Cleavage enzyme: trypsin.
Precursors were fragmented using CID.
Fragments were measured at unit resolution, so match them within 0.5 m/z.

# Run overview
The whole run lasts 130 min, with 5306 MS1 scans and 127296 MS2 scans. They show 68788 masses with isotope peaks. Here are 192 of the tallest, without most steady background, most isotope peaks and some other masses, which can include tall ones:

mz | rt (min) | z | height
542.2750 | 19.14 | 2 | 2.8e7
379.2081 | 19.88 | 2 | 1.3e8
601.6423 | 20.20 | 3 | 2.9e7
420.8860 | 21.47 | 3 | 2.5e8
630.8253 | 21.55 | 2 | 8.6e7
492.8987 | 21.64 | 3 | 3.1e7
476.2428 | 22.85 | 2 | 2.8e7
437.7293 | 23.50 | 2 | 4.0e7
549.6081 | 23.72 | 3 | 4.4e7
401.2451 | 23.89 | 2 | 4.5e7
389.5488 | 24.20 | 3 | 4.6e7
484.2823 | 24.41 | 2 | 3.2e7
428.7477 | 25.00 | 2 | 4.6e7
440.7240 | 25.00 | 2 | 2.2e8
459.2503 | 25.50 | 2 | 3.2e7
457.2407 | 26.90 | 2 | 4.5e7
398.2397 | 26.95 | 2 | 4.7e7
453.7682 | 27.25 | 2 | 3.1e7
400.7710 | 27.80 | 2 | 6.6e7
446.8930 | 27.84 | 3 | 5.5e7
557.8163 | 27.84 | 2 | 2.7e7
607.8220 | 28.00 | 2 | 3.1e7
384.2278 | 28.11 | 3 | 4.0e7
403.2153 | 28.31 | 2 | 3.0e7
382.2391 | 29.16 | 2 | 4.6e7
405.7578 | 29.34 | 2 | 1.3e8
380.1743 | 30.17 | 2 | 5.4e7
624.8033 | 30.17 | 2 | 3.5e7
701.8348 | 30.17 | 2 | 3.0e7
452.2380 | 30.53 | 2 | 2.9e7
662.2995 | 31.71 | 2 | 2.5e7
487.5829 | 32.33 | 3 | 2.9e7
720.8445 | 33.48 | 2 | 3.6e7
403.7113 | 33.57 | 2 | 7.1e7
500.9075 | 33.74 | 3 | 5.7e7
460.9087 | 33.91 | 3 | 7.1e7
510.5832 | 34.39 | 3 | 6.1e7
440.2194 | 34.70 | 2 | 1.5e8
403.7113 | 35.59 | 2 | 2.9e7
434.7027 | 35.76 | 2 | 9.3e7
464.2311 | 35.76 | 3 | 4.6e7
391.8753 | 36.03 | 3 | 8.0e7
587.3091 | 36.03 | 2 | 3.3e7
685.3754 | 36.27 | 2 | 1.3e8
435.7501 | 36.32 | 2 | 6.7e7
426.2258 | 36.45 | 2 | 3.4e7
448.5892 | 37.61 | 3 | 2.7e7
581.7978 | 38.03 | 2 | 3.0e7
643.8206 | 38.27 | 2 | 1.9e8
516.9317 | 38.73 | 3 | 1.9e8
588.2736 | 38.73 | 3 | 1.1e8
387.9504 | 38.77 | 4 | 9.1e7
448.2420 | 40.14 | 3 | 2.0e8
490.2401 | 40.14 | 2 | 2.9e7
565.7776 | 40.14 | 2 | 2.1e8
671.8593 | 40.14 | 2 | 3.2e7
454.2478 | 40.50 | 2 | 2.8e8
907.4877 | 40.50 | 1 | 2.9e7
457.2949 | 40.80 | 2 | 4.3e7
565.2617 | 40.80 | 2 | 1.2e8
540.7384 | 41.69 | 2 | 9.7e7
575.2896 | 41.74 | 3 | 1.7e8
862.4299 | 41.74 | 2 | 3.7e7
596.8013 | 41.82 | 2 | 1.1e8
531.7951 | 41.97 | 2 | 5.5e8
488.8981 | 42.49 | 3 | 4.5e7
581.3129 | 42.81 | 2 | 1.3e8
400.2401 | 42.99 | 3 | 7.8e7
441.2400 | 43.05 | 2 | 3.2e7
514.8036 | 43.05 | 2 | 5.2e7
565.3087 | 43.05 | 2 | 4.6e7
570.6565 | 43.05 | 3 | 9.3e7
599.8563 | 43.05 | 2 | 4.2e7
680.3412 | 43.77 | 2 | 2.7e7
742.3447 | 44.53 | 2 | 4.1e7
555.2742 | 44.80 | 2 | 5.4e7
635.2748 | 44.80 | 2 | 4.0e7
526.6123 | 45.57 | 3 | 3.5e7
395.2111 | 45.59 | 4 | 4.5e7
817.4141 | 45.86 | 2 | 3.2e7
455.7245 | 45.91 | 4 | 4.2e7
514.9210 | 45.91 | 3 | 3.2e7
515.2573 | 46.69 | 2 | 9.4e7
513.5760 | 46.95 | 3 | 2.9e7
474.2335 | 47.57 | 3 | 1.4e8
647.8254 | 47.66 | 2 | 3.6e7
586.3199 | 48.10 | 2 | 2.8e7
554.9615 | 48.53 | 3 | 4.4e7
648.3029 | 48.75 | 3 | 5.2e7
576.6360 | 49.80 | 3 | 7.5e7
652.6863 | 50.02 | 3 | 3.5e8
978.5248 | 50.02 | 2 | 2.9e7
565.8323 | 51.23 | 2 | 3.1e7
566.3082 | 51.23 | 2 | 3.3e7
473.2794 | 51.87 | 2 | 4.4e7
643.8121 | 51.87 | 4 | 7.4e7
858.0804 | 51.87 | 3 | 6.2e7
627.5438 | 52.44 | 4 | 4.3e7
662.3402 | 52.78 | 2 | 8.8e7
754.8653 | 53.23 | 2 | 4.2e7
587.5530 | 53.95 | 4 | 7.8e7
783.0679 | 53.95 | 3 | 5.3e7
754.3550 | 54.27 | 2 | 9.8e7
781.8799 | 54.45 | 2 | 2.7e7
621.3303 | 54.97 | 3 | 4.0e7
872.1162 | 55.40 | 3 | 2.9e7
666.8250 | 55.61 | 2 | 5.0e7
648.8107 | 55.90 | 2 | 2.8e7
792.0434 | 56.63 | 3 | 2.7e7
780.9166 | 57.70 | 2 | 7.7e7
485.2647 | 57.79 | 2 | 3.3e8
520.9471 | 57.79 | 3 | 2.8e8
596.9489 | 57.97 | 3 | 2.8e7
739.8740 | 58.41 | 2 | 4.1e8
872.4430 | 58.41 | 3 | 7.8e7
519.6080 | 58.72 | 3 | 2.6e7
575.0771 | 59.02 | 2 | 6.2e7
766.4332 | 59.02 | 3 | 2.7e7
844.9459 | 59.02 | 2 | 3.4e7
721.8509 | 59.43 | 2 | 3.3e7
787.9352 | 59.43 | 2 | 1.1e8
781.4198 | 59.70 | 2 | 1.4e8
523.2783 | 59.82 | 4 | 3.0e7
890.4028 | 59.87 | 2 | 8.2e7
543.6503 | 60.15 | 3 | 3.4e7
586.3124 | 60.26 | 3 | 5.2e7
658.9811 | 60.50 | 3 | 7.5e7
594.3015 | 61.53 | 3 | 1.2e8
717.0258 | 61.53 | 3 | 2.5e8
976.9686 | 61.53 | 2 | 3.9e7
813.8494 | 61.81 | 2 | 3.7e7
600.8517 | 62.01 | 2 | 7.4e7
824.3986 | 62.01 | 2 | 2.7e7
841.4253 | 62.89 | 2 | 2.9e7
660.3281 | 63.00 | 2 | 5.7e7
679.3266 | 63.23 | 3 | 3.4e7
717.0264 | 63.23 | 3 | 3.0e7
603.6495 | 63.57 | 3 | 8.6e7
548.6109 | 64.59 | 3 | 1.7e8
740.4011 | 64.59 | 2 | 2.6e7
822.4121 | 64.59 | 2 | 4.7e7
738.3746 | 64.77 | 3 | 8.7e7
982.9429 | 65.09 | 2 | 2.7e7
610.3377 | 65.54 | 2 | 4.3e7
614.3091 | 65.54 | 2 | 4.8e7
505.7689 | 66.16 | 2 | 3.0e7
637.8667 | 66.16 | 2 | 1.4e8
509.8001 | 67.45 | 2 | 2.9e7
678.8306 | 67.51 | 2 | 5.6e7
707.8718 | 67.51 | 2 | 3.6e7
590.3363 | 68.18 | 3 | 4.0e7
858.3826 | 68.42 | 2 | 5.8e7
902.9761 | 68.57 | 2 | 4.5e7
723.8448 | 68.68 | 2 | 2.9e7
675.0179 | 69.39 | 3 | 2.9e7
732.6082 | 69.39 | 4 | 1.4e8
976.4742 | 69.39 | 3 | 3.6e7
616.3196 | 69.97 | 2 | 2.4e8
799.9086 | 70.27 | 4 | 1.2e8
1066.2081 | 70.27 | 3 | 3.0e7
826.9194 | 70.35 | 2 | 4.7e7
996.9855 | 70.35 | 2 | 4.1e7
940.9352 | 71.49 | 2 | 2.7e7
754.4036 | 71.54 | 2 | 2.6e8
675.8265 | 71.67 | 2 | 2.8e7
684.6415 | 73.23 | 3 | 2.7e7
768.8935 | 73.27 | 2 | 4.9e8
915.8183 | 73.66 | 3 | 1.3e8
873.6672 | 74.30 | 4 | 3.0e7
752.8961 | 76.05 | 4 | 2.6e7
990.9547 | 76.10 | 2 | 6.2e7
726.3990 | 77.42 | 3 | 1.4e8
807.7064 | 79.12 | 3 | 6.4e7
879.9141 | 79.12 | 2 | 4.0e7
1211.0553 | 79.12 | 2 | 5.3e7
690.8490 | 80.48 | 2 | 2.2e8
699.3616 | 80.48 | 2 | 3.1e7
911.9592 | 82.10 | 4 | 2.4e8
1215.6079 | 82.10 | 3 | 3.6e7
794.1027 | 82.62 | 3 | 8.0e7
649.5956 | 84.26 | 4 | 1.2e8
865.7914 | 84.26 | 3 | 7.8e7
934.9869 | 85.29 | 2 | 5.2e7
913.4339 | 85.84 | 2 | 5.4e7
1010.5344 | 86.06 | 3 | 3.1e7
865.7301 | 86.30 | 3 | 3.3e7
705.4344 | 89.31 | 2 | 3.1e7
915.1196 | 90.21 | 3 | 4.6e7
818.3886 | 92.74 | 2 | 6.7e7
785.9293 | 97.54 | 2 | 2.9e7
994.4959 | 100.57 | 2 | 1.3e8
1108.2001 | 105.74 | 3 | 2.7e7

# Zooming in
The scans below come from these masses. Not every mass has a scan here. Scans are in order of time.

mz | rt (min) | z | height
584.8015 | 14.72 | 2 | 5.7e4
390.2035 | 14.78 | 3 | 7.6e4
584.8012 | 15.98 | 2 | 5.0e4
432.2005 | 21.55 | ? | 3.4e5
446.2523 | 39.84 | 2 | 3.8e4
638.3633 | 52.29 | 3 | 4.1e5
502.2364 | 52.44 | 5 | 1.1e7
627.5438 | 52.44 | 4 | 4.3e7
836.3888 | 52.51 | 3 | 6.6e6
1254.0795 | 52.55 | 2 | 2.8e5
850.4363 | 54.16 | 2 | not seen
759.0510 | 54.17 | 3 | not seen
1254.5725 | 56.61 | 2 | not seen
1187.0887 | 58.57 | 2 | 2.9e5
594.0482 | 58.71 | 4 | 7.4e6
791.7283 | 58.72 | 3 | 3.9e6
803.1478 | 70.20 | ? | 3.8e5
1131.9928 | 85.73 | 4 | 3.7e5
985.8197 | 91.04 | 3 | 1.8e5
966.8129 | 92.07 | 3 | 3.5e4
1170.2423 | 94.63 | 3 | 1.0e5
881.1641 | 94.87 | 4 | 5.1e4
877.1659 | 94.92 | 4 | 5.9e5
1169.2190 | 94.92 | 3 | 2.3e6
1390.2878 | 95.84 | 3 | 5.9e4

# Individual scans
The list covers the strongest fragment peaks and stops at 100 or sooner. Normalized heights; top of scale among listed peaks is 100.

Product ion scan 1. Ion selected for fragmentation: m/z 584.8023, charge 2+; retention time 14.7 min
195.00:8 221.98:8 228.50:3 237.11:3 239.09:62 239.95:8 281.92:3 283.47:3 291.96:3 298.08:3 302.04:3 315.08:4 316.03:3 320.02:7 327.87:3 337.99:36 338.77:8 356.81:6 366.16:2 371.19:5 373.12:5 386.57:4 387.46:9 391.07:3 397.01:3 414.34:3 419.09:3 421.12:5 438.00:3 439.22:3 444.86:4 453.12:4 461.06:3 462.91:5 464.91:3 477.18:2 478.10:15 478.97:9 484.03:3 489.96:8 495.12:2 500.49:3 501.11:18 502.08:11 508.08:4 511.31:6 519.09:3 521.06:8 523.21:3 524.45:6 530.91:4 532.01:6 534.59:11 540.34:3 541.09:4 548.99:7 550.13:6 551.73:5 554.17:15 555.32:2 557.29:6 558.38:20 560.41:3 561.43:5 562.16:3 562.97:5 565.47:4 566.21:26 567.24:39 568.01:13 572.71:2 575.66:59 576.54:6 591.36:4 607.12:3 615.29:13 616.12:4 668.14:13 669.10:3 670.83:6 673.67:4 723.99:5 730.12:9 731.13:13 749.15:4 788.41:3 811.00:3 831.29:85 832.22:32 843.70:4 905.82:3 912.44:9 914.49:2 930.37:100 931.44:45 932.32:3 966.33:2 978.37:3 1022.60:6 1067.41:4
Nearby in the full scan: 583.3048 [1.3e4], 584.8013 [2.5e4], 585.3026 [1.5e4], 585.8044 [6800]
Matched peaks: 501.11 (y5) | 615.29 (y6) | 730.12 (y7) | 831.29 (y8) | 930.37 (y9) | 1067.41 (y10) | 534.59 (y10 2+) | 239.09 (b2) | 337.99 (b3) | 554.17 (b5) | 668.14 (b6) | 912.44 (y9-H2O) | 320.02 (b3-H2O) | 421.12 (b4-H2O) | 575.66 (parent-H2O 2+) | 555.32 (b5 isotope) | 616.12 (y6 isotope) | 669.10 (b6 isotope) | 832.22 (y8 isotope) | 931.44 (y9 isotope)
Assignment: THVTN[Deamidated]NPGTVK (0.98)

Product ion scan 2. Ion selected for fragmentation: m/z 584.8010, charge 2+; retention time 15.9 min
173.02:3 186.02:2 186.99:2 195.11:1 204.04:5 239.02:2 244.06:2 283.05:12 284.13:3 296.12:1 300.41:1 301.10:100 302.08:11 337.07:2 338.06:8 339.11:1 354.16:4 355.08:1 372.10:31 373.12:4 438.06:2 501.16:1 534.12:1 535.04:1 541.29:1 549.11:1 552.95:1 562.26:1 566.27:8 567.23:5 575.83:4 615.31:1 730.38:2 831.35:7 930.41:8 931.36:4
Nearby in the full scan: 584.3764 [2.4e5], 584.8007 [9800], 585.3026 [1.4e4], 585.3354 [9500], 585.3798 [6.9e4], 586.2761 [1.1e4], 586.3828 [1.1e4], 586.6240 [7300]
Same precursor as scan 1. The peaks in common include scan 1's b2, b3, y8 and y9.
Matched peaks: 831.35 (y8) | 930.41 (y9) | 239.02 (b2) | 338.06 (b3) | 575.83 (parent-H2O 2+) | 931.36 (y9 isotope)
Assignment: THVTN[Deamidated]NPGTVK (0.75) / THVTNN[Deamidated]PGTVK (0.10)
Too few site-determining ions to place the modification firmly.

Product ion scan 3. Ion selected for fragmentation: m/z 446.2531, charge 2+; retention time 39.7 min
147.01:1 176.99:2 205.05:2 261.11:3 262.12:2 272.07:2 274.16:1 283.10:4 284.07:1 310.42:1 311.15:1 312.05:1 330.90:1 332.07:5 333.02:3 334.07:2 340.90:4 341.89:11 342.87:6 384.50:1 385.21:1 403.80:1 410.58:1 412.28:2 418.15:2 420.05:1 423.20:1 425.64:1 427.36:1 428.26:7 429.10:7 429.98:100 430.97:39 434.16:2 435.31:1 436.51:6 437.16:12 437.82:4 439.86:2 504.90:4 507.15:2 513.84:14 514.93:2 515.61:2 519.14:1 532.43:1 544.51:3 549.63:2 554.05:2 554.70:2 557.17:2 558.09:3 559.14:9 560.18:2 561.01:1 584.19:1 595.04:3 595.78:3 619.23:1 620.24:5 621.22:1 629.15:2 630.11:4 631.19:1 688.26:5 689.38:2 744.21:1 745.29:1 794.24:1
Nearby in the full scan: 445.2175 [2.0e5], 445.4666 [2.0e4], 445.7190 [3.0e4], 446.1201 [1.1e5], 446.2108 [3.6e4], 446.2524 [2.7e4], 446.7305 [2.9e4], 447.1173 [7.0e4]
Matched peaks: 261.11 (b2) | 688.26 (b6) | 437.16 (parent-H2O 2+) | 689.38 (b6 isotope)
Assignment: M[Oxidation]IAEVKGK (0.80)

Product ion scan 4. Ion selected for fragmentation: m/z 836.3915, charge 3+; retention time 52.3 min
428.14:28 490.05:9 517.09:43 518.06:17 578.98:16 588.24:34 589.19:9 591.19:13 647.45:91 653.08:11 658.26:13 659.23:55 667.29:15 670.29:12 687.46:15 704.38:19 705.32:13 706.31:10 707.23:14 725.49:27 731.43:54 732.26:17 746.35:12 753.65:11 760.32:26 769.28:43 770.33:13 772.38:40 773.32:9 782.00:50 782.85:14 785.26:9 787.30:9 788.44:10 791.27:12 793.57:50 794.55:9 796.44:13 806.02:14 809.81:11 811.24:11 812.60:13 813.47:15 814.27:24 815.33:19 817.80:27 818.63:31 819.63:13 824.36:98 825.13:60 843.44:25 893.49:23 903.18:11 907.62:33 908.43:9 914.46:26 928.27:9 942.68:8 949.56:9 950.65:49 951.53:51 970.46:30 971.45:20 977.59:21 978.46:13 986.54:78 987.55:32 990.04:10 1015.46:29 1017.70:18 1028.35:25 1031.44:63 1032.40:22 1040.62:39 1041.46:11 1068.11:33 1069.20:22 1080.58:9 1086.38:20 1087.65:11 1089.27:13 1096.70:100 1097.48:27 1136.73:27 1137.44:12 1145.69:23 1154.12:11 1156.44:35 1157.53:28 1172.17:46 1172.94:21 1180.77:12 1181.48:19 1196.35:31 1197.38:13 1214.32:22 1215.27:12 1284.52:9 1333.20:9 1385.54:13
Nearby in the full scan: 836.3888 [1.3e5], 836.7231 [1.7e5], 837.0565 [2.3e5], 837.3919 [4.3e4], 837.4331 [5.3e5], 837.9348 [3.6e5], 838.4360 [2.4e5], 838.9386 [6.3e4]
Matched peaks: 428.14 (y4) | 591.19 (y5) | 704.38 (y6) | 970.46 (y8) | 1156.44 (y9) | 647.45 (y10 2+) | 753.65 (y12 2+) | 782.00 (y13 2+) | 907.62 (y15 2+) | 986.54 (y17 2+) | 1068.11 (y18 2+) | 1096.70 (y19 2+) | 731.43 (y19 3+) | 793.57 (y20 3+) | 769.28 (b13 2+) | 1040.62 (b17 2+) | 1089.27 (b18 2+) | 1145.69 (b19 2+) | 971.45 (y8 isotope) | 1157.53 (y9 isotope)
Assignment: EWGYASHNGPDHWHELYPIAK (0.99)

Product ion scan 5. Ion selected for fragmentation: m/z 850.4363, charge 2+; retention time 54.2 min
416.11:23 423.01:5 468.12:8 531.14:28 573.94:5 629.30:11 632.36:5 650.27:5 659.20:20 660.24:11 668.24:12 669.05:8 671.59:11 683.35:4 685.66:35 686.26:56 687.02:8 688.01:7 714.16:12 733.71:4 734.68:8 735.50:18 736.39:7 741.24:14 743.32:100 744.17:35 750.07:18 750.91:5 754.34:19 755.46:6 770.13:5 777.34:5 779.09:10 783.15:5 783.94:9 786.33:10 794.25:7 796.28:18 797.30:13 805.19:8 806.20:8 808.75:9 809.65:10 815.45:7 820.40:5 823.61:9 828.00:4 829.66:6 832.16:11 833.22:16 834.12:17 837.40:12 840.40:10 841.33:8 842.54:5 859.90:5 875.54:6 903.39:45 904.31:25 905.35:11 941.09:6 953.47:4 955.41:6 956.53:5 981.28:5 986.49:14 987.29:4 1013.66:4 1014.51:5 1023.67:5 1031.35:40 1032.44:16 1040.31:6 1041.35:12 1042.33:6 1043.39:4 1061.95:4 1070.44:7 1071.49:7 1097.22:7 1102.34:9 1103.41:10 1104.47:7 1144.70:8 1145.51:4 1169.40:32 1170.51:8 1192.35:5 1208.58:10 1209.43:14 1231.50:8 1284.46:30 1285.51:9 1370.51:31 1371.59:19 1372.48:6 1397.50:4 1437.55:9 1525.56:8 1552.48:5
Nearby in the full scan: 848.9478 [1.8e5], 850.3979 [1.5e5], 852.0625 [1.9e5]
Matched peaks: 659.20 (y6) | 806.20 (y7) | 903.39 (y8) | 1032.44 (y9) | 1371.59 (y12) | 686.26 (y12 2+) | 668.24 (b6) | 1041.35 (b9) | 1525.56 (b14) | 416.11 (y4-H2O) | 1014.51 (y9-H2O) | 650.27 (b6-H2O) | 660.24 (y6 isotope) | 904.31 (y8 isotope) | 1042.33 (b9 isotope) | 1372.48 (y12 isotope)
Assignment: SLQPEIQ[Deamidated]PFPQTASR (0.85) / SLQPEIQPFPQTASR as its M+1 isotope (0.05)
The 1 Da shift has two readings: isotope or deamidation.

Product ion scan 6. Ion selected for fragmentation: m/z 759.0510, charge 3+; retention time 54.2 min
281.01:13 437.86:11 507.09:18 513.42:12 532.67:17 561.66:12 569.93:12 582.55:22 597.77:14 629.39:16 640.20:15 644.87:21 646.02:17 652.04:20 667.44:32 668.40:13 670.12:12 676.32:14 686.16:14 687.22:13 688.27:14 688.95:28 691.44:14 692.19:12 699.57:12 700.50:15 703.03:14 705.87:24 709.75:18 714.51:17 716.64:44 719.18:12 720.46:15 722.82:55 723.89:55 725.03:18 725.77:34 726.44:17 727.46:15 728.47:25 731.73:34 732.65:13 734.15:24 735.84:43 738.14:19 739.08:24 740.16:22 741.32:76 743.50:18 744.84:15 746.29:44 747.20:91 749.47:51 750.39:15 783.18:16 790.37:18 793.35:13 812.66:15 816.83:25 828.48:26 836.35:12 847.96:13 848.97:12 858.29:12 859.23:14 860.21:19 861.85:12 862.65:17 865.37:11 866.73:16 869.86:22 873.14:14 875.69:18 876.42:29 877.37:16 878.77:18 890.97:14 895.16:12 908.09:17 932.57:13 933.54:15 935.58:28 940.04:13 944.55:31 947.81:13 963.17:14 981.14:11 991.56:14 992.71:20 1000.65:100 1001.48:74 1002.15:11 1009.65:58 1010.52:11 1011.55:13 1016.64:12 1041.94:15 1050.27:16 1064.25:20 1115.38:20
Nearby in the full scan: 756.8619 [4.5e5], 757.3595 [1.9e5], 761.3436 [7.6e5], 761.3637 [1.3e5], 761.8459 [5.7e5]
Matched peaks: nothing assigned
Assignment: no confident match

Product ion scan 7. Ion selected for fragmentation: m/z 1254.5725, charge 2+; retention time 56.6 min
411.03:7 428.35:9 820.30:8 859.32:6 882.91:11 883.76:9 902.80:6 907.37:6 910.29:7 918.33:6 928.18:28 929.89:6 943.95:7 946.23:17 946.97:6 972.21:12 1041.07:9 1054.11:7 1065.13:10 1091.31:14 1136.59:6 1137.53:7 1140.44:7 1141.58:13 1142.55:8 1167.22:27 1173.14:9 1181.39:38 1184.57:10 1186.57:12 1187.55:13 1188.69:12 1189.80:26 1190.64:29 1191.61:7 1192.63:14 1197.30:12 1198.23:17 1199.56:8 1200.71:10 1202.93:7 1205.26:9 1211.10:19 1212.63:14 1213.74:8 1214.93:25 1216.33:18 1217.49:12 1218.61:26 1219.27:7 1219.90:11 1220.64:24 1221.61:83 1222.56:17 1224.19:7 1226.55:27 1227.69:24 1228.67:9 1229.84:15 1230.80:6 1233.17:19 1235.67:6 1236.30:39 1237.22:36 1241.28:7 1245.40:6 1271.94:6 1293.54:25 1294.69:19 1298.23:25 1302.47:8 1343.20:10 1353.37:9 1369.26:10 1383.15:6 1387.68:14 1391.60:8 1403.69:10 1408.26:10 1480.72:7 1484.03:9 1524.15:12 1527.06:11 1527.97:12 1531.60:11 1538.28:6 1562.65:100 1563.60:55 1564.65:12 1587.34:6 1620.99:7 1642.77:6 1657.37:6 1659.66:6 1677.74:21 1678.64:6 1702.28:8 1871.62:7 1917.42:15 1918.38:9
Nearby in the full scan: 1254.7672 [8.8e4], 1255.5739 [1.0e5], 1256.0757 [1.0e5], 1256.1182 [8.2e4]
Matched peaks: 428.35 (y4) | 1293.54 (y10) | 1562.65 (y13) | 1677.74 (y14) | 946.23 (b8) | 902.80 (b15 2+) | 1041.07 (b17 2+) | 1181.39 (b20 2+) | 411.03 (y4-NH3) | 1391.60 (y11-NH3) | 1659.66 (y14-H2O) | 928.18 (b8-H2O) | 1197.30 (b11-H2O) | 1198.23 (b11-NH3) | 918.33 (a8) | 1245.40 (parent-H2O 2+) | 1294.69 (y10 isotope) | 1563.60 (y13 isotope) | 1678.64 (y14 isotope)
Assignment: EWGYASHN[Deamidated]GPDHWHELYPIAK (0.95)

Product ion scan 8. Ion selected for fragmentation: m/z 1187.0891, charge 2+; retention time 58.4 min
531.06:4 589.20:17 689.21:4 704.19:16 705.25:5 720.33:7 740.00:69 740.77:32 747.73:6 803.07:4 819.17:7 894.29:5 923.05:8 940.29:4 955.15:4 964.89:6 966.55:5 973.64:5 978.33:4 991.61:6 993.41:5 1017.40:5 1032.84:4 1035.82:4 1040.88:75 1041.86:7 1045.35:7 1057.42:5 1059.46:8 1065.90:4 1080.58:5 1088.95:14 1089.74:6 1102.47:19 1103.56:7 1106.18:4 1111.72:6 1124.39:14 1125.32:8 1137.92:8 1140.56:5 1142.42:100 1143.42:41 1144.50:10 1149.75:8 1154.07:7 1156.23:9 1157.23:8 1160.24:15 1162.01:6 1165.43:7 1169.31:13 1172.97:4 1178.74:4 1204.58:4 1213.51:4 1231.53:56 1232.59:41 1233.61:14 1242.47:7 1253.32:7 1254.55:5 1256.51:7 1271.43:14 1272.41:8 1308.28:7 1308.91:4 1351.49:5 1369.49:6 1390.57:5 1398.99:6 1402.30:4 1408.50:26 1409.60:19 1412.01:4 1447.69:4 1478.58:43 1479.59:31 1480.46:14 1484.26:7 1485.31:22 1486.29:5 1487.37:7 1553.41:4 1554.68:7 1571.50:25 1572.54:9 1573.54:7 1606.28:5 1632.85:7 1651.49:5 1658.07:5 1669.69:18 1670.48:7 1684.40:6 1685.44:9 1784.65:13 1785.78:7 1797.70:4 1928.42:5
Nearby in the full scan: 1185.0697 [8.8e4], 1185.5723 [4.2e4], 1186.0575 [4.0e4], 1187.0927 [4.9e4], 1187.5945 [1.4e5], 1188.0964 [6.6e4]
Matched peaks: 589.20 (y5) | 704.19 (y6) | 819.17 (y7) | 1045.35 (y9) | 1142.42 (y10) | 1271.43 (y11) | 1408.50 (y12) | 1571.50 (y13) | 1797.70 (y15) | 1040.88 (y18 2+) | 689.21 (b6) | 1102.47 (b9) | 1231.53 (b10) | 1554.68 (b13) | 1669.69 (b14) | 1784.65 (b15) | 1124.39 (y10-H2O) | 1390.57 (y12-H2O) | 1213.51 (b10-H2O) | 705.25 (y6 isotope) | 1103.56 (b9 isotope) | 1125.32 (y10-H2O isotope) | 1143.42 (y10 isotope) | 1232.59 (b10 isotope) | 1272.41 (y11 isotope) | 1409.60 (y12 isotope) | 1572.54 (y13 isotope) | 1785.78 (b15 isotope)
Assignment: YEVLALLYHEPPEDDKASQR (0.99)

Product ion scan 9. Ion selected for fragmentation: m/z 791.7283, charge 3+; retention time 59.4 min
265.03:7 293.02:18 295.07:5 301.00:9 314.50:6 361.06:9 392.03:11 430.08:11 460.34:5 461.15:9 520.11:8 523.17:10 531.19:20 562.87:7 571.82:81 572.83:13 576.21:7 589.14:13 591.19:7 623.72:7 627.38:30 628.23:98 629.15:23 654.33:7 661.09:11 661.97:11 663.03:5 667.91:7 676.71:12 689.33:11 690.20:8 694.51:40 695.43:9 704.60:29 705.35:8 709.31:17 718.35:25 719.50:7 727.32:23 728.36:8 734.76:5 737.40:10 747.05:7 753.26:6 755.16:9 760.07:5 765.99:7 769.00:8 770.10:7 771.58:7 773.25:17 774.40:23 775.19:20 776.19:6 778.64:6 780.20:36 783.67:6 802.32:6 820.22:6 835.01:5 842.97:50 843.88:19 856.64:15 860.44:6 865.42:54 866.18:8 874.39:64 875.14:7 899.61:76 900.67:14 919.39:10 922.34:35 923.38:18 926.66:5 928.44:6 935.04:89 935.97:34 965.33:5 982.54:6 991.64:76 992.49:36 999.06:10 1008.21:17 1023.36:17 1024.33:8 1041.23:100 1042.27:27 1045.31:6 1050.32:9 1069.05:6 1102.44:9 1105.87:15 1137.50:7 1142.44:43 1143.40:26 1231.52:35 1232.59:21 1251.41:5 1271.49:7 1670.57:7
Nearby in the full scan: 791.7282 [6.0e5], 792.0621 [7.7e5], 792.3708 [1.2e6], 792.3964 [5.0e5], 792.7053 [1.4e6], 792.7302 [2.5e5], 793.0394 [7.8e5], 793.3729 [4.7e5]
The same neutral mass as scan 8, in a different charge state. Recurring here: scan 8's b6, b9, b10, y5, y9, y10, y11 and y18 2+.
Matched peaks: 461.15 (y4) | 589.14 (y5) | 295.07 (y5 2+) | 1045.31 (y9) | 523.17 (y9 2+) | 1142.44 (y10) | 571.82 (y10 2+) | 1271.49 (y11) | 842.97 (y14 2+) | 899.61 (y15 2+) | 935.04 (y16 2+) | 623.72 (y16 3+) | 991.64 (y17 2+) | 1041.23 (y18 2+) | 694.51 (y18 3+) | 1105.87 (y19 2+) | 737.40 (y19 3+) | 293.02 (b2) | 392.03 (b3) | 576.21 (b5) | 689.33 (b6) | 965.33 (b8) | 1102.44 (b9) | 1231.52 (b10) | 627.38 (y11-H2O 2+) | 982.54 (y17-H2O 2+) | 769.00 (b13-H2O 2+) | 265.03 (a2) | 774.40 (a7) | 1143.40 (y10 isotope) | 1232.59 (b10 isotope)
Assignment: YEVLALLYHEPPEDDKASQR (0.99)

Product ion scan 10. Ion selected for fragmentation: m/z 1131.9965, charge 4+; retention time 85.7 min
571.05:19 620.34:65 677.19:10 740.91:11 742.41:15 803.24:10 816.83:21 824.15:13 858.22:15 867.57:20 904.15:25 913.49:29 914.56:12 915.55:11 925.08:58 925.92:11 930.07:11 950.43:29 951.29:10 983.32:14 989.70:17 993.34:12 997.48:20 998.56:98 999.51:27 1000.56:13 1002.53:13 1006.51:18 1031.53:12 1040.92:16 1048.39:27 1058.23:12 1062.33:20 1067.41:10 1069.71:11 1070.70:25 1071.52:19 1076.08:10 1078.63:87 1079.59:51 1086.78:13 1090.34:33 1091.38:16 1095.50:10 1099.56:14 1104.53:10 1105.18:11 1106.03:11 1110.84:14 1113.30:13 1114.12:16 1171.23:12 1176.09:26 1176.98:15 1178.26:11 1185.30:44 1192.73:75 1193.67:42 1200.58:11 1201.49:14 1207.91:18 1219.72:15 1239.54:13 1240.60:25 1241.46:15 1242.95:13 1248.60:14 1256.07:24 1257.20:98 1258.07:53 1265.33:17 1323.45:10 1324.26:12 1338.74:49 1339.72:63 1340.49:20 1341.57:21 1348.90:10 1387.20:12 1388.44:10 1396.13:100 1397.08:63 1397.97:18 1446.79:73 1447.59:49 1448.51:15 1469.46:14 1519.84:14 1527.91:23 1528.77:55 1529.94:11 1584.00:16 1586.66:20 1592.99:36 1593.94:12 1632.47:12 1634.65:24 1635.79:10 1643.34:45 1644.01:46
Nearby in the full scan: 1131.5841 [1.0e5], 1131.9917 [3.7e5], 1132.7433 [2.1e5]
Matched peaks: 1239.54 (y11) | 620.34 (y11 2+) | 998.56 (y17 2+) | 1078.63 (y18 2+) | 1192.73 (y20 2+) | 1257.20 (y21 2+) | 1446.79 (y24 2+) | 1592.99 (y26 2+) | 1090.34 (b8) | 1469.46 (b11) | 816.83 (b12 2+) | 1006.51 (b15 2+) | 1185.30 (b18 2+) | 1265.33 (b19 2+) | 1586.66 (b24 2+) | 1643.34 (b25 2+) | 867.57 (b13 2+ or y15 2+) | 925.08 (b14 2+ or y16 2+) | 1338.74 (y22 2+ or b20 2+) | 1396.13 (y23 2+ or b21 2+) | 1091.38 (b8 isotope)
Assignment: TMGHQWYWSYEYTDYEDLC[Carbamidomethyl]FDSYMIPTNDLKPGELR as its M+1 isotope (0.90)

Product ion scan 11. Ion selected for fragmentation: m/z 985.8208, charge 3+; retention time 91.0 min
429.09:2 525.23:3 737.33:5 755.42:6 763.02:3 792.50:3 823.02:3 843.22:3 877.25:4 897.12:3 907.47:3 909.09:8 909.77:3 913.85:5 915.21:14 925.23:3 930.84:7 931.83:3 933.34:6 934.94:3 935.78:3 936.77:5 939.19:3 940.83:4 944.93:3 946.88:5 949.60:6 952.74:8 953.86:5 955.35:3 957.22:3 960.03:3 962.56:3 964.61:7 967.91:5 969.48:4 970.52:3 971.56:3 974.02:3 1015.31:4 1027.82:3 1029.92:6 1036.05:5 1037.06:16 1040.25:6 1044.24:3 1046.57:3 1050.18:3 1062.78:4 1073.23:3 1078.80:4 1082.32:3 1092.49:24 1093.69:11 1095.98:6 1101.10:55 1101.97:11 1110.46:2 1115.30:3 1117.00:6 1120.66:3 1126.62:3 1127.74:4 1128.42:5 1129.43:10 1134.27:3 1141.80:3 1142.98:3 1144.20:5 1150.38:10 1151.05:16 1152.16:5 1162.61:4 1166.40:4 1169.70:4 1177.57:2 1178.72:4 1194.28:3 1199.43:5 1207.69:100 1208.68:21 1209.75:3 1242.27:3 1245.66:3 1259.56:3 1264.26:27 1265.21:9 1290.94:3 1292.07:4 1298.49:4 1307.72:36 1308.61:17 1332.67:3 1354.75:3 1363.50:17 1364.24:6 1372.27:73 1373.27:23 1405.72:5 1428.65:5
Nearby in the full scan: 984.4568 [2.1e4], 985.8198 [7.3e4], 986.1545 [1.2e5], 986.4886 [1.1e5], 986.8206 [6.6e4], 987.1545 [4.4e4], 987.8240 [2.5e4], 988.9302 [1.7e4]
Matched peaks: 1037.06 (y17 2+) | 1101.10 (y18 2+) | 1151.05 (y19 2+) | 1207.69 (y20 2+) | 1264.26 (y21 2+) | 1307.72 (y22 2+) | 1372.27 (y23 2+) | 915.21 (y23 3+) | 429.09 (b4) | 755.42 (b7) | 1129.43 (b10) | 1092.49 (y18-NH3 2+ or y18-H2O 2+) | 1363.50 (y23-H2O 2+ or y23-NH3 2+)
Assignment: VLESINVQMDENTLHEILC[Carbamidomethyl]EVDLNK (0.99)

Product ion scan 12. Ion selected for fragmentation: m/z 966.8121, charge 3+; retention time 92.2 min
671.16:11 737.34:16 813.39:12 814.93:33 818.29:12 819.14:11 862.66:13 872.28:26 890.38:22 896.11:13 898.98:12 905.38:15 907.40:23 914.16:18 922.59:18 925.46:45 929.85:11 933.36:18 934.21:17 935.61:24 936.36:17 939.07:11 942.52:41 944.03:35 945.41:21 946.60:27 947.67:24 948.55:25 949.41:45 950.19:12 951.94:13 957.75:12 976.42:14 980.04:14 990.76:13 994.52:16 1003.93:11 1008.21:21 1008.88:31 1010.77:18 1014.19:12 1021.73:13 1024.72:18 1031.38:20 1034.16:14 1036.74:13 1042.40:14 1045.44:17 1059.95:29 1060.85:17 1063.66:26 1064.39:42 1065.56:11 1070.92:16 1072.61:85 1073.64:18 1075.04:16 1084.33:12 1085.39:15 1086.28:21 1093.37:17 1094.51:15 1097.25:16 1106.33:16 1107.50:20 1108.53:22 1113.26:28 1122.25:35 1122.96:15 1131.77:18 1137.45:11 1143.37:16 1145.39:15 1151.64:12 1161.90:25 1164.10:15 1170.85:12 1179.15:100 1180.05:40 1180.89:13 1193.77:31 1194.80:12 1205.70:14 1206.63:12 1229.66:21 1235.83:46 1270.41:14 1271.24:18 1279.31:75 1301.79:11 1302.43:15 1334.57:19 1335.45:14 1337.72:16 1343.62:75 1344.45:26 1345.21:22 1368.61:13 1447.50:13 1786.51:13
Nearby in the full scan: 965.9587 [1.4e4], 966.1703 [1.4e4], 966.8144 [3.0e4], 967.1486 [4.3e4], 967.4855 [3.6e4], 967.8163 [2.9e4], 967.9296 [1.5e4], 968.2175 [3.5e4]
Compared with scan 11, the neutral mass is about 57.03 Da lighter. Shifted by that mass, divided by the ion's charge: that scan's y17 2+ to 1008.88, y18 2+ to 1072.61, y19 2+ to 1122.25, y20 2+ to 1179.15, y21 2+ to 1235.83.
Matched peaks: 933.36 (y8) | 1008.88 (y17 2+) | 1072.61 (y18 2+) | 1122.25 (y19 2+) | 1179.15 (y20 2+) | 1235.83 (y21 2+) | 1279.31 (y22 2+) | 1343.62 (y23 2+) | 862.66 (b15 2+) | 1205.70 (b21 2+) | 737.34 (b13 2+ or b7-H2O)
Assignment: VLESINVQMDENTLHEILCEVDLNK (0.85)

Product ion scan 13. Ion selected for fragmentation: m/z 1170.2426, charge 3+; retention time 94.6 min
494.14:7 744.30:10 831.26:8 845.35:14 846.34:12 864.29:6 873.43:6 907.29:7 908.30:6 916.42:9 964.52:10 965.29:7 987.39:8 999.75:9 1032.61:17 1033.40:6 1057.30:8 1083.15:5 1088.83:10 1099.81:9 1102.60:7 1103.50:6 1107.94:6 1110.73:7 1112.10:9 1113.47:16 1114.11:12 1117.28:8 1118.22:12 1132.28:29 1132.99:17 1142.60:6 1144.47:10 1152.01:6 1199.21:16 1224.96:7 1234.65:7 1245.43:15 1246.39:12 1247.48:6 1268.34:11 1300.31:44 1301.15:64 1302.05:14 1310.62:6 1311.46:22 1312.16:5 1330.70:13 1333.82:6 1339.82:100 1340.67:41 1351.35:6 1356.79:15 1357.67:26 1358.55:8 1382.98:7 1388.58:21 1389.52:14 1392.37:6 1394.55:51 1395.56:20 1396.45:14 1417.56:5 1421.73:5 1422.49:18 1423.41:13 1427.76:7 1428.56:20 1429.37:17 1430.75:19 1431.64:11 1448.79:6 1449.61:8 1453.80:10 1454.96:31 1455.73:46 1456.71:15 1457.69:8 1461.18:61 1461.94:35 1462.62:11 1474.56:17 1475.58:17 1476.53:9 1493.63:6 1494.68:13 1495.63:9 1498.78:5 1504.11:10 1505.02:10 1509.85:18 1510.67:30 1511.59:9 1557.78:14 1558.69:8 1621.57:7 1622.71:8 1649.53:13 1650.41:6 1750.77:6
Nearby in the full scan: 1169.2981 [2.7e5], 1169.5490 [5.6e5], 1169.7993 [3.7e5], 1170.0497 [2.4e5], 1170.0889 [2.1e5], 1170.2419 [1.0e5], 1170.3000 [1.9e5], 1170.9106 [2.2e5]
Matched peaks: 744.30 (y7) | 864.29 (y16 2+) | 1199.21 (y23 2+) | 1234.65 (y24 2+) | 1339.82 (y26 2+) | 1649.53 (y31 2+) | 831.26 (b7) | 1455.73 (b13) | 999.75 (b19 2+) | 1333.82 (b25 2+) | 1462.62 (b28 2+) | 1494.68 (y14-NH3) | 1427.76 (a13) | 1498.78 (a14) | 1456.71 (b13 isotope) | 1495.63 (y14-NH3 isotope)
Assignment: NPPFFDIPLAPMDAVVGESADLECHVTGTQPIK (0.85)

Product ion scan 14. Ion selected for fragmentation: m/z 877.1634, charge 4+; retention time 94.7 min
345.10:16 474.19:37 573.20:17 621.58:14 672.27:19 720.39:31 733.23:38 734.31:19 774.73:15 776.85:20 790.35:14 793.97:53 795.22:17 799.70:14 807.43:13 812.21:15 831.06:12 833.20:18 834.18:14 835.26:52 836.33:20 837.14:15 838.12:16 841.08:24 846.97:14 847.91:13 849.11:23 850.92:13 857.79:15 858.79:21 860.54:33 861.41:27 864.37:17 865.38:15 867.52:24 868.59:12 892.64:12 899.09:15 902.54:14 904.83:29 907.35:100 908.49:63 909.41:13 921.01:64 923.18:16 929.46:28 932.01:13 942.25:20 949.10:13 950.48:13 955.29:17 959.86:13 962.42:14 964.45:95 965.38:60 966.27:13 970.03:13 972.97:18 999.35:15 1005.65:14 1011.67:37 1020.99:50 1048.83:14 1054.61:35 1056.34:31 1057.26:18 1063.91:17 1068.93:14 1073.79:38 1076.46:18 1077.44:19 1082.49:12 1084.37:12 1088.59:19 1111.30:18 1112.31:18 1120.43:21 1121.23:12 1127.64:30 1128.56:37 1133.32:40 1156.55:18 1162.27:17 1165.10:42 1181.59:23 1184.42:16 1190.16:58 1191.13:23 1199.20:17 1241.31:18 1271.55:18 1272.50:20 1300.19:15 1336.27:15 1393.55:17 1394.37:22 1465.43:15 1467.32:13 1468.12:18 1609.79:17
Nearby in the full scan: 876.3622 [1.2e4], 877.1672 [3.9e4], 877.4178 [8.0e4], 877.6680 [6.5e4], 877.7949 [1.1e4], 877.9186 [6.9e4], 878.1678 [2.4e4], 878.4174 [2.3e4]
Matched peaks: 345.10 (y3) | 474.19 (y4) | 573.20 (y5) | 720.39 (y6) | 835.26 (y7) | 964.45 (y8) | 1127.64 (y9) | 1184.42 (y10) | 921.01 (y16 2+) | 1020.99 (y18 2+) | 1056.34 (y19 2+) | 1120.43 (y20 2+) | 1300.19 (y23 2+) | 907.35 (b7) | 1465.43 (b12) | 1011.67 (b17 2+) | 1068.93 (b18 2+) | 1133.32 (b19 2+) | 1190.16 (b21 2+) | 1271.55 (b22 2+) | 1336.27 (b23 2+) | 1393.55 (b24 2+) | 1467.32 (b25 2+) | 1609.79 (b28 2+) | 836.33 (y7 isotope) | 908.49 (b7 isotope) | 965.38 (y8 isotope)
Assignment: IEFEQFLPMMQAISNNKDQGGYEDFVEGLR (0.99)

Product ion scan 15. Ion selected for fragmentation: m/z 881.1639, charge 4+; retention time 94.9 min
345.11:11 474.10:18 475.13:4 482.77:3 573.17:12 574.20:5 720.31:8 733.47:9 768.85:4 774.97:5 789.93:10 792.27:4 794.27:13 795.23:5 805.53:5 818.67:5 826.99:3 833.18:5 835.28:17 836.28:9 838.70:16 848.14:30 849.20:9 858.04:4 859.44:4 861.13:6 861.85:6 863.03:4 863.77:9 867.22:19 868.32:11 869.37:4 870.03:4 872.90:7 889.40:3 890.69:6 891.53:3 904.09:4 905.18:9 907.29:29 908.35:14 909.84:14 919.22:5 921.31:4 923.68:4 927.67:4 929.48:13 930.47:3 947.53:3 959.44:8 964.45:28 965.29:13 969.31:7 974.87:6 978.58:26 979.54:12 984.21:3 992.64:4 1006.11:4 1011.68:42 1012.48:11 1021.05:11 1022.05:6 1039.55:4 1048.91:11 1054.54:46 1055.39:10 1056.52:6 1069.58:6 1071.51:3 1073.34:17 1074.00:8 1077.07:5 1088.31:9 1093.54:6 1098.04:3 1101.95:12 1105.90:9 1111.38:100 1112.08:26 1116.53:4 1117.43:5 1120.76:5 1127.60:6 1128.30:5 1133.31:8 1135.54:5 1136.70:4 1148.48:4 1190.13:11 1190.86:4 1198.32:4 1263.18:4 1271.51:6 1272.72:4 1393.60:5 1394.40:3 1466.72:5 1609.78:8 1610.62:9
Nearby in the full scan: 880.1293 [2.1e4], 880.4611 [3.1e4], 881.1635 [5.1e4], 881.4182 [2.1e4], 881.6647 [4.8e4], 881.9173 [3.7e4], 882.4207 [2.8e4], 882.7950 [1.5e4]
Relative to scan 14, this peptide measures about 16.00 Da heavier. Recurring here: scan 14's b7, y3, y4, y5, y6, y7 and y18 2+. Shifted by that mass, divided by the ion's charge: scan 14's b18 2+ to 1077.07.
Matched peaks: 345.11 (y3) | 474.10 (y4) | 573.17 (y5) | 720.31 (y6) | 835.28 (y7) | 863.77 (y15 2+) | 1021.05 (y18 2+) | 794.27 (b6) | 907.29 (b7) | 1135.54 (b9) | 1077.07 (b18 2+) | 1111.38 (y20-H2O 2+) | 1117.43 (b9-H2O) | 964.45 (y17 2+ or y8) | 475.13 (y4 isotope) | 574.20 (y5 isotope) | 795.23 (b6 isotope) | 836.28 (y7 isotope) | 908.35 (b7 isotope) | 1136.70 (b9 isotope)
Assignment: IEFEQFLPMM[Oxidation]QAISNNKDQGGYEDFVEGLR (0.75) / IEFEQFLPM[Oxidation]MQAISNNKDQGGYEDFVEGLR (0.20)
Too few site-determining ions to place the modification firmly.

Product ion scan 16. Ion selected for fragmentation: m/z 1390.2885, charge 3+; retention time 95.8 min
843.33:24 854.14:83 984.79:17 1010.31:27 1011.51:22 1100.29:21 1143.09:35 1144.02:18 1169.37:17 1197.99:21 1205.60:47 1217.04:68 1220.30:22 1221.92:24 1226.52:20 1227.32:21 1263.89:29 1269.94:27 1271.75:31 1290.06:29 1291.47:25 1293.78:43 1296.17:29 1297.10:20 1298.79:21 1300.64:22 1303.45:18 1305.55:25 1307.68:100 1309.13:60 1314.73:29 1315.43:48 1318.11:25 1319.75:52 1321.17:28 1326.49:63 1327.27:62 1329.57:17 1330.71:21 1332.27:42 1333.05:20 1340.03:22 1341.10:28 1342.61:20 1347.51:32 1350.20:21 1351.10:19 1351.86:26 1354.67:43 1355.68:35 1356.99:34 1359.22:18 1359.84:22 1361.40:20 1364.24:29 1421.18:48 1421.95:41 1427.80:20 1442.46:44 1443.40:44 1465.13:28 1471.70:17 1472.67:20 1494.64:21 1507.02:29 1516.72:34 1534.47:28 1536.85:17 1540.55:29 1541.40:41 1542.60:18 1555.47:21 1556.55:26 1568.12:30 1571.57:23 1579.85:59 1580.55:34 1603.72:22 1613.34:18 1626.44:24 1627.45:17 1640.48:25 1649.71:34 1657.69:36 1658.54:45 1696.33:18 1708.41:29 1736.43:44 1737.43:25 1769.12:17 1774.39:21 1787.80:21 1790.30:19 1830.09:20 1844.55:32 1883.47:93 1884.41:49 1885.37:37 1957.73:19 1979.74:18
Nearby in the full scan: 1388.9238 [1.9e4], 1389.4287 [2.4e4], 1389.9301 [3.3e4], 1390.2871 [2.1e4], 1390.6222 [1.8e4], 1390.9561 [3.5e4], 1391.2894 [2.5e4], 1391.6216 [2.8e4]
Matched peaks: 854.14 (y7) | 1010.31 (y9) | 1442.46 (y13) | 1555.47 (y14) | 1626.44 (y15) | 1844.55 (y17) | 1957.73 (y18) | 1143.09 (y21 2+) | 1314.73 (y24 2+) | 1736.43 (b14) | 1883.47 (b15) | 1197.99 (b20 2+) | 1271.75 (b21 2+) | 1421.18 (b24 2+) | 1471.70 (b25 2+) | 1579.85 (b27 2+) | 1657.69 (b29 2+) | 1830.09 (b32 2+) | 1443.40 (y13 isotope) | 1627.45 (y15 isotope) | 1737.43 (b14 isotope) | 1884.41 (b15 isotope)
Assignment: DKC[Carbamidomethyl]PC[Carbamidomethyl]C[Carbamidomethyl]YGPLEC[Carbamidomethyl]PVFPTELAFALDTSEGVTQDTFSR as its M+1 isotope (0.90)

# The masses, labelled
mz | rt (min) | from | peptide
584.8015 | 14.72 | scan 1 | THVTN[Deamidated]NPGTVK
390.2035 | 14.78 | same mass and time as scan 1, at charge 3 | THVTN[Deamidated]NPGTVK
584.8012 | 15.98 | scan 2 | THVTN[Deamidated]NPGTVK (site uncertain)
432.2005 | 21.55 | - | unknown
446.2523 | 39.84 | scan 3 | M[Oxidation]IAEVKGK (uncertain)
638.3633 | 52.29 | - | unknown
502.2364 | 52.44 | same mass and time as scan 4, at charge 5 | EWGYASHNGPDHWHELYPIAK
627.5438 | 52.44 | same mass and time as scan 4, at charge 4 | EWGYASHNGPDHWHELYPIAK
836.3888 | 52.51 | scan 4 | EWGYASHNGPDHWHELYPIAK
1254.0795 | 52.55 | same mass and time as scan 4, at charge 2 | EWGYASHNGPDHWHELYPIAK
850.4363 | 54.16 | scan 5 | SLQPEIQ[Deamidated]PFPQTASR
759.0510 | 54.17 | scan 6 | unknown
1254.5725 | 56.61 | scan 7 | EWGYASHN[Deamidated]GPDHWHELYPIAK
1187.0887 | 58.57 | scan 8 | YEVLALLYHEPPEDDKASQR
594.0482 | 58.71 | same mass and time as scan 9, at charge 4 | YEVLALLYHEPPEDDKASQR
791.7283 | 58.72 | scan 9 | YEVLALLYHEPPEDDKASQR
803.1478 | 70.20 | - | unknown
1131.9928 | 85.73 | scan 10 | TMGHQWYWSYEYTDYEDLC[Carbamidomethyl]FDSYMIPTNDLKPGELR as its M+1 isotope
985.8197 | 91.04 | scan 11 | VLESINVQMDENTLHEILC[Carbamidomethyl]EVDLNK
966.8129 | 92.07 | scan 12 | VLESINVQMDENTLHEILCEVDLNK
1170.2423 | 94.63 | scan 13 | NPPFFDIPLAPMDAVVGESADLECHVTGTQPIK
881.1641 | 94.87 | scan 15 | IEFEQFLPMM[Oxidation]QAISNNKDQGGYEDFVEGLR (site uncertain)
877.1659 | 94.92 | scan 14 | IEFEQFLPMMQAISNNKDQGGYEDFVEGLR
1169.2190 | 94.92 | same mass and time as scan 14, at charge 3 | IEFEQFLPMMQAISNNKDQGGYEDFVEGLR
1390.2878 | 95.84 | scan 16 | DKC[Carbamidomethyl]PC[Carbamidomethyl]C[Carbamidomethyl]YGPLEC[Carbamidomethyl]PVFPTELAFALDTSEGVTQDTFSR as its M+1 isotope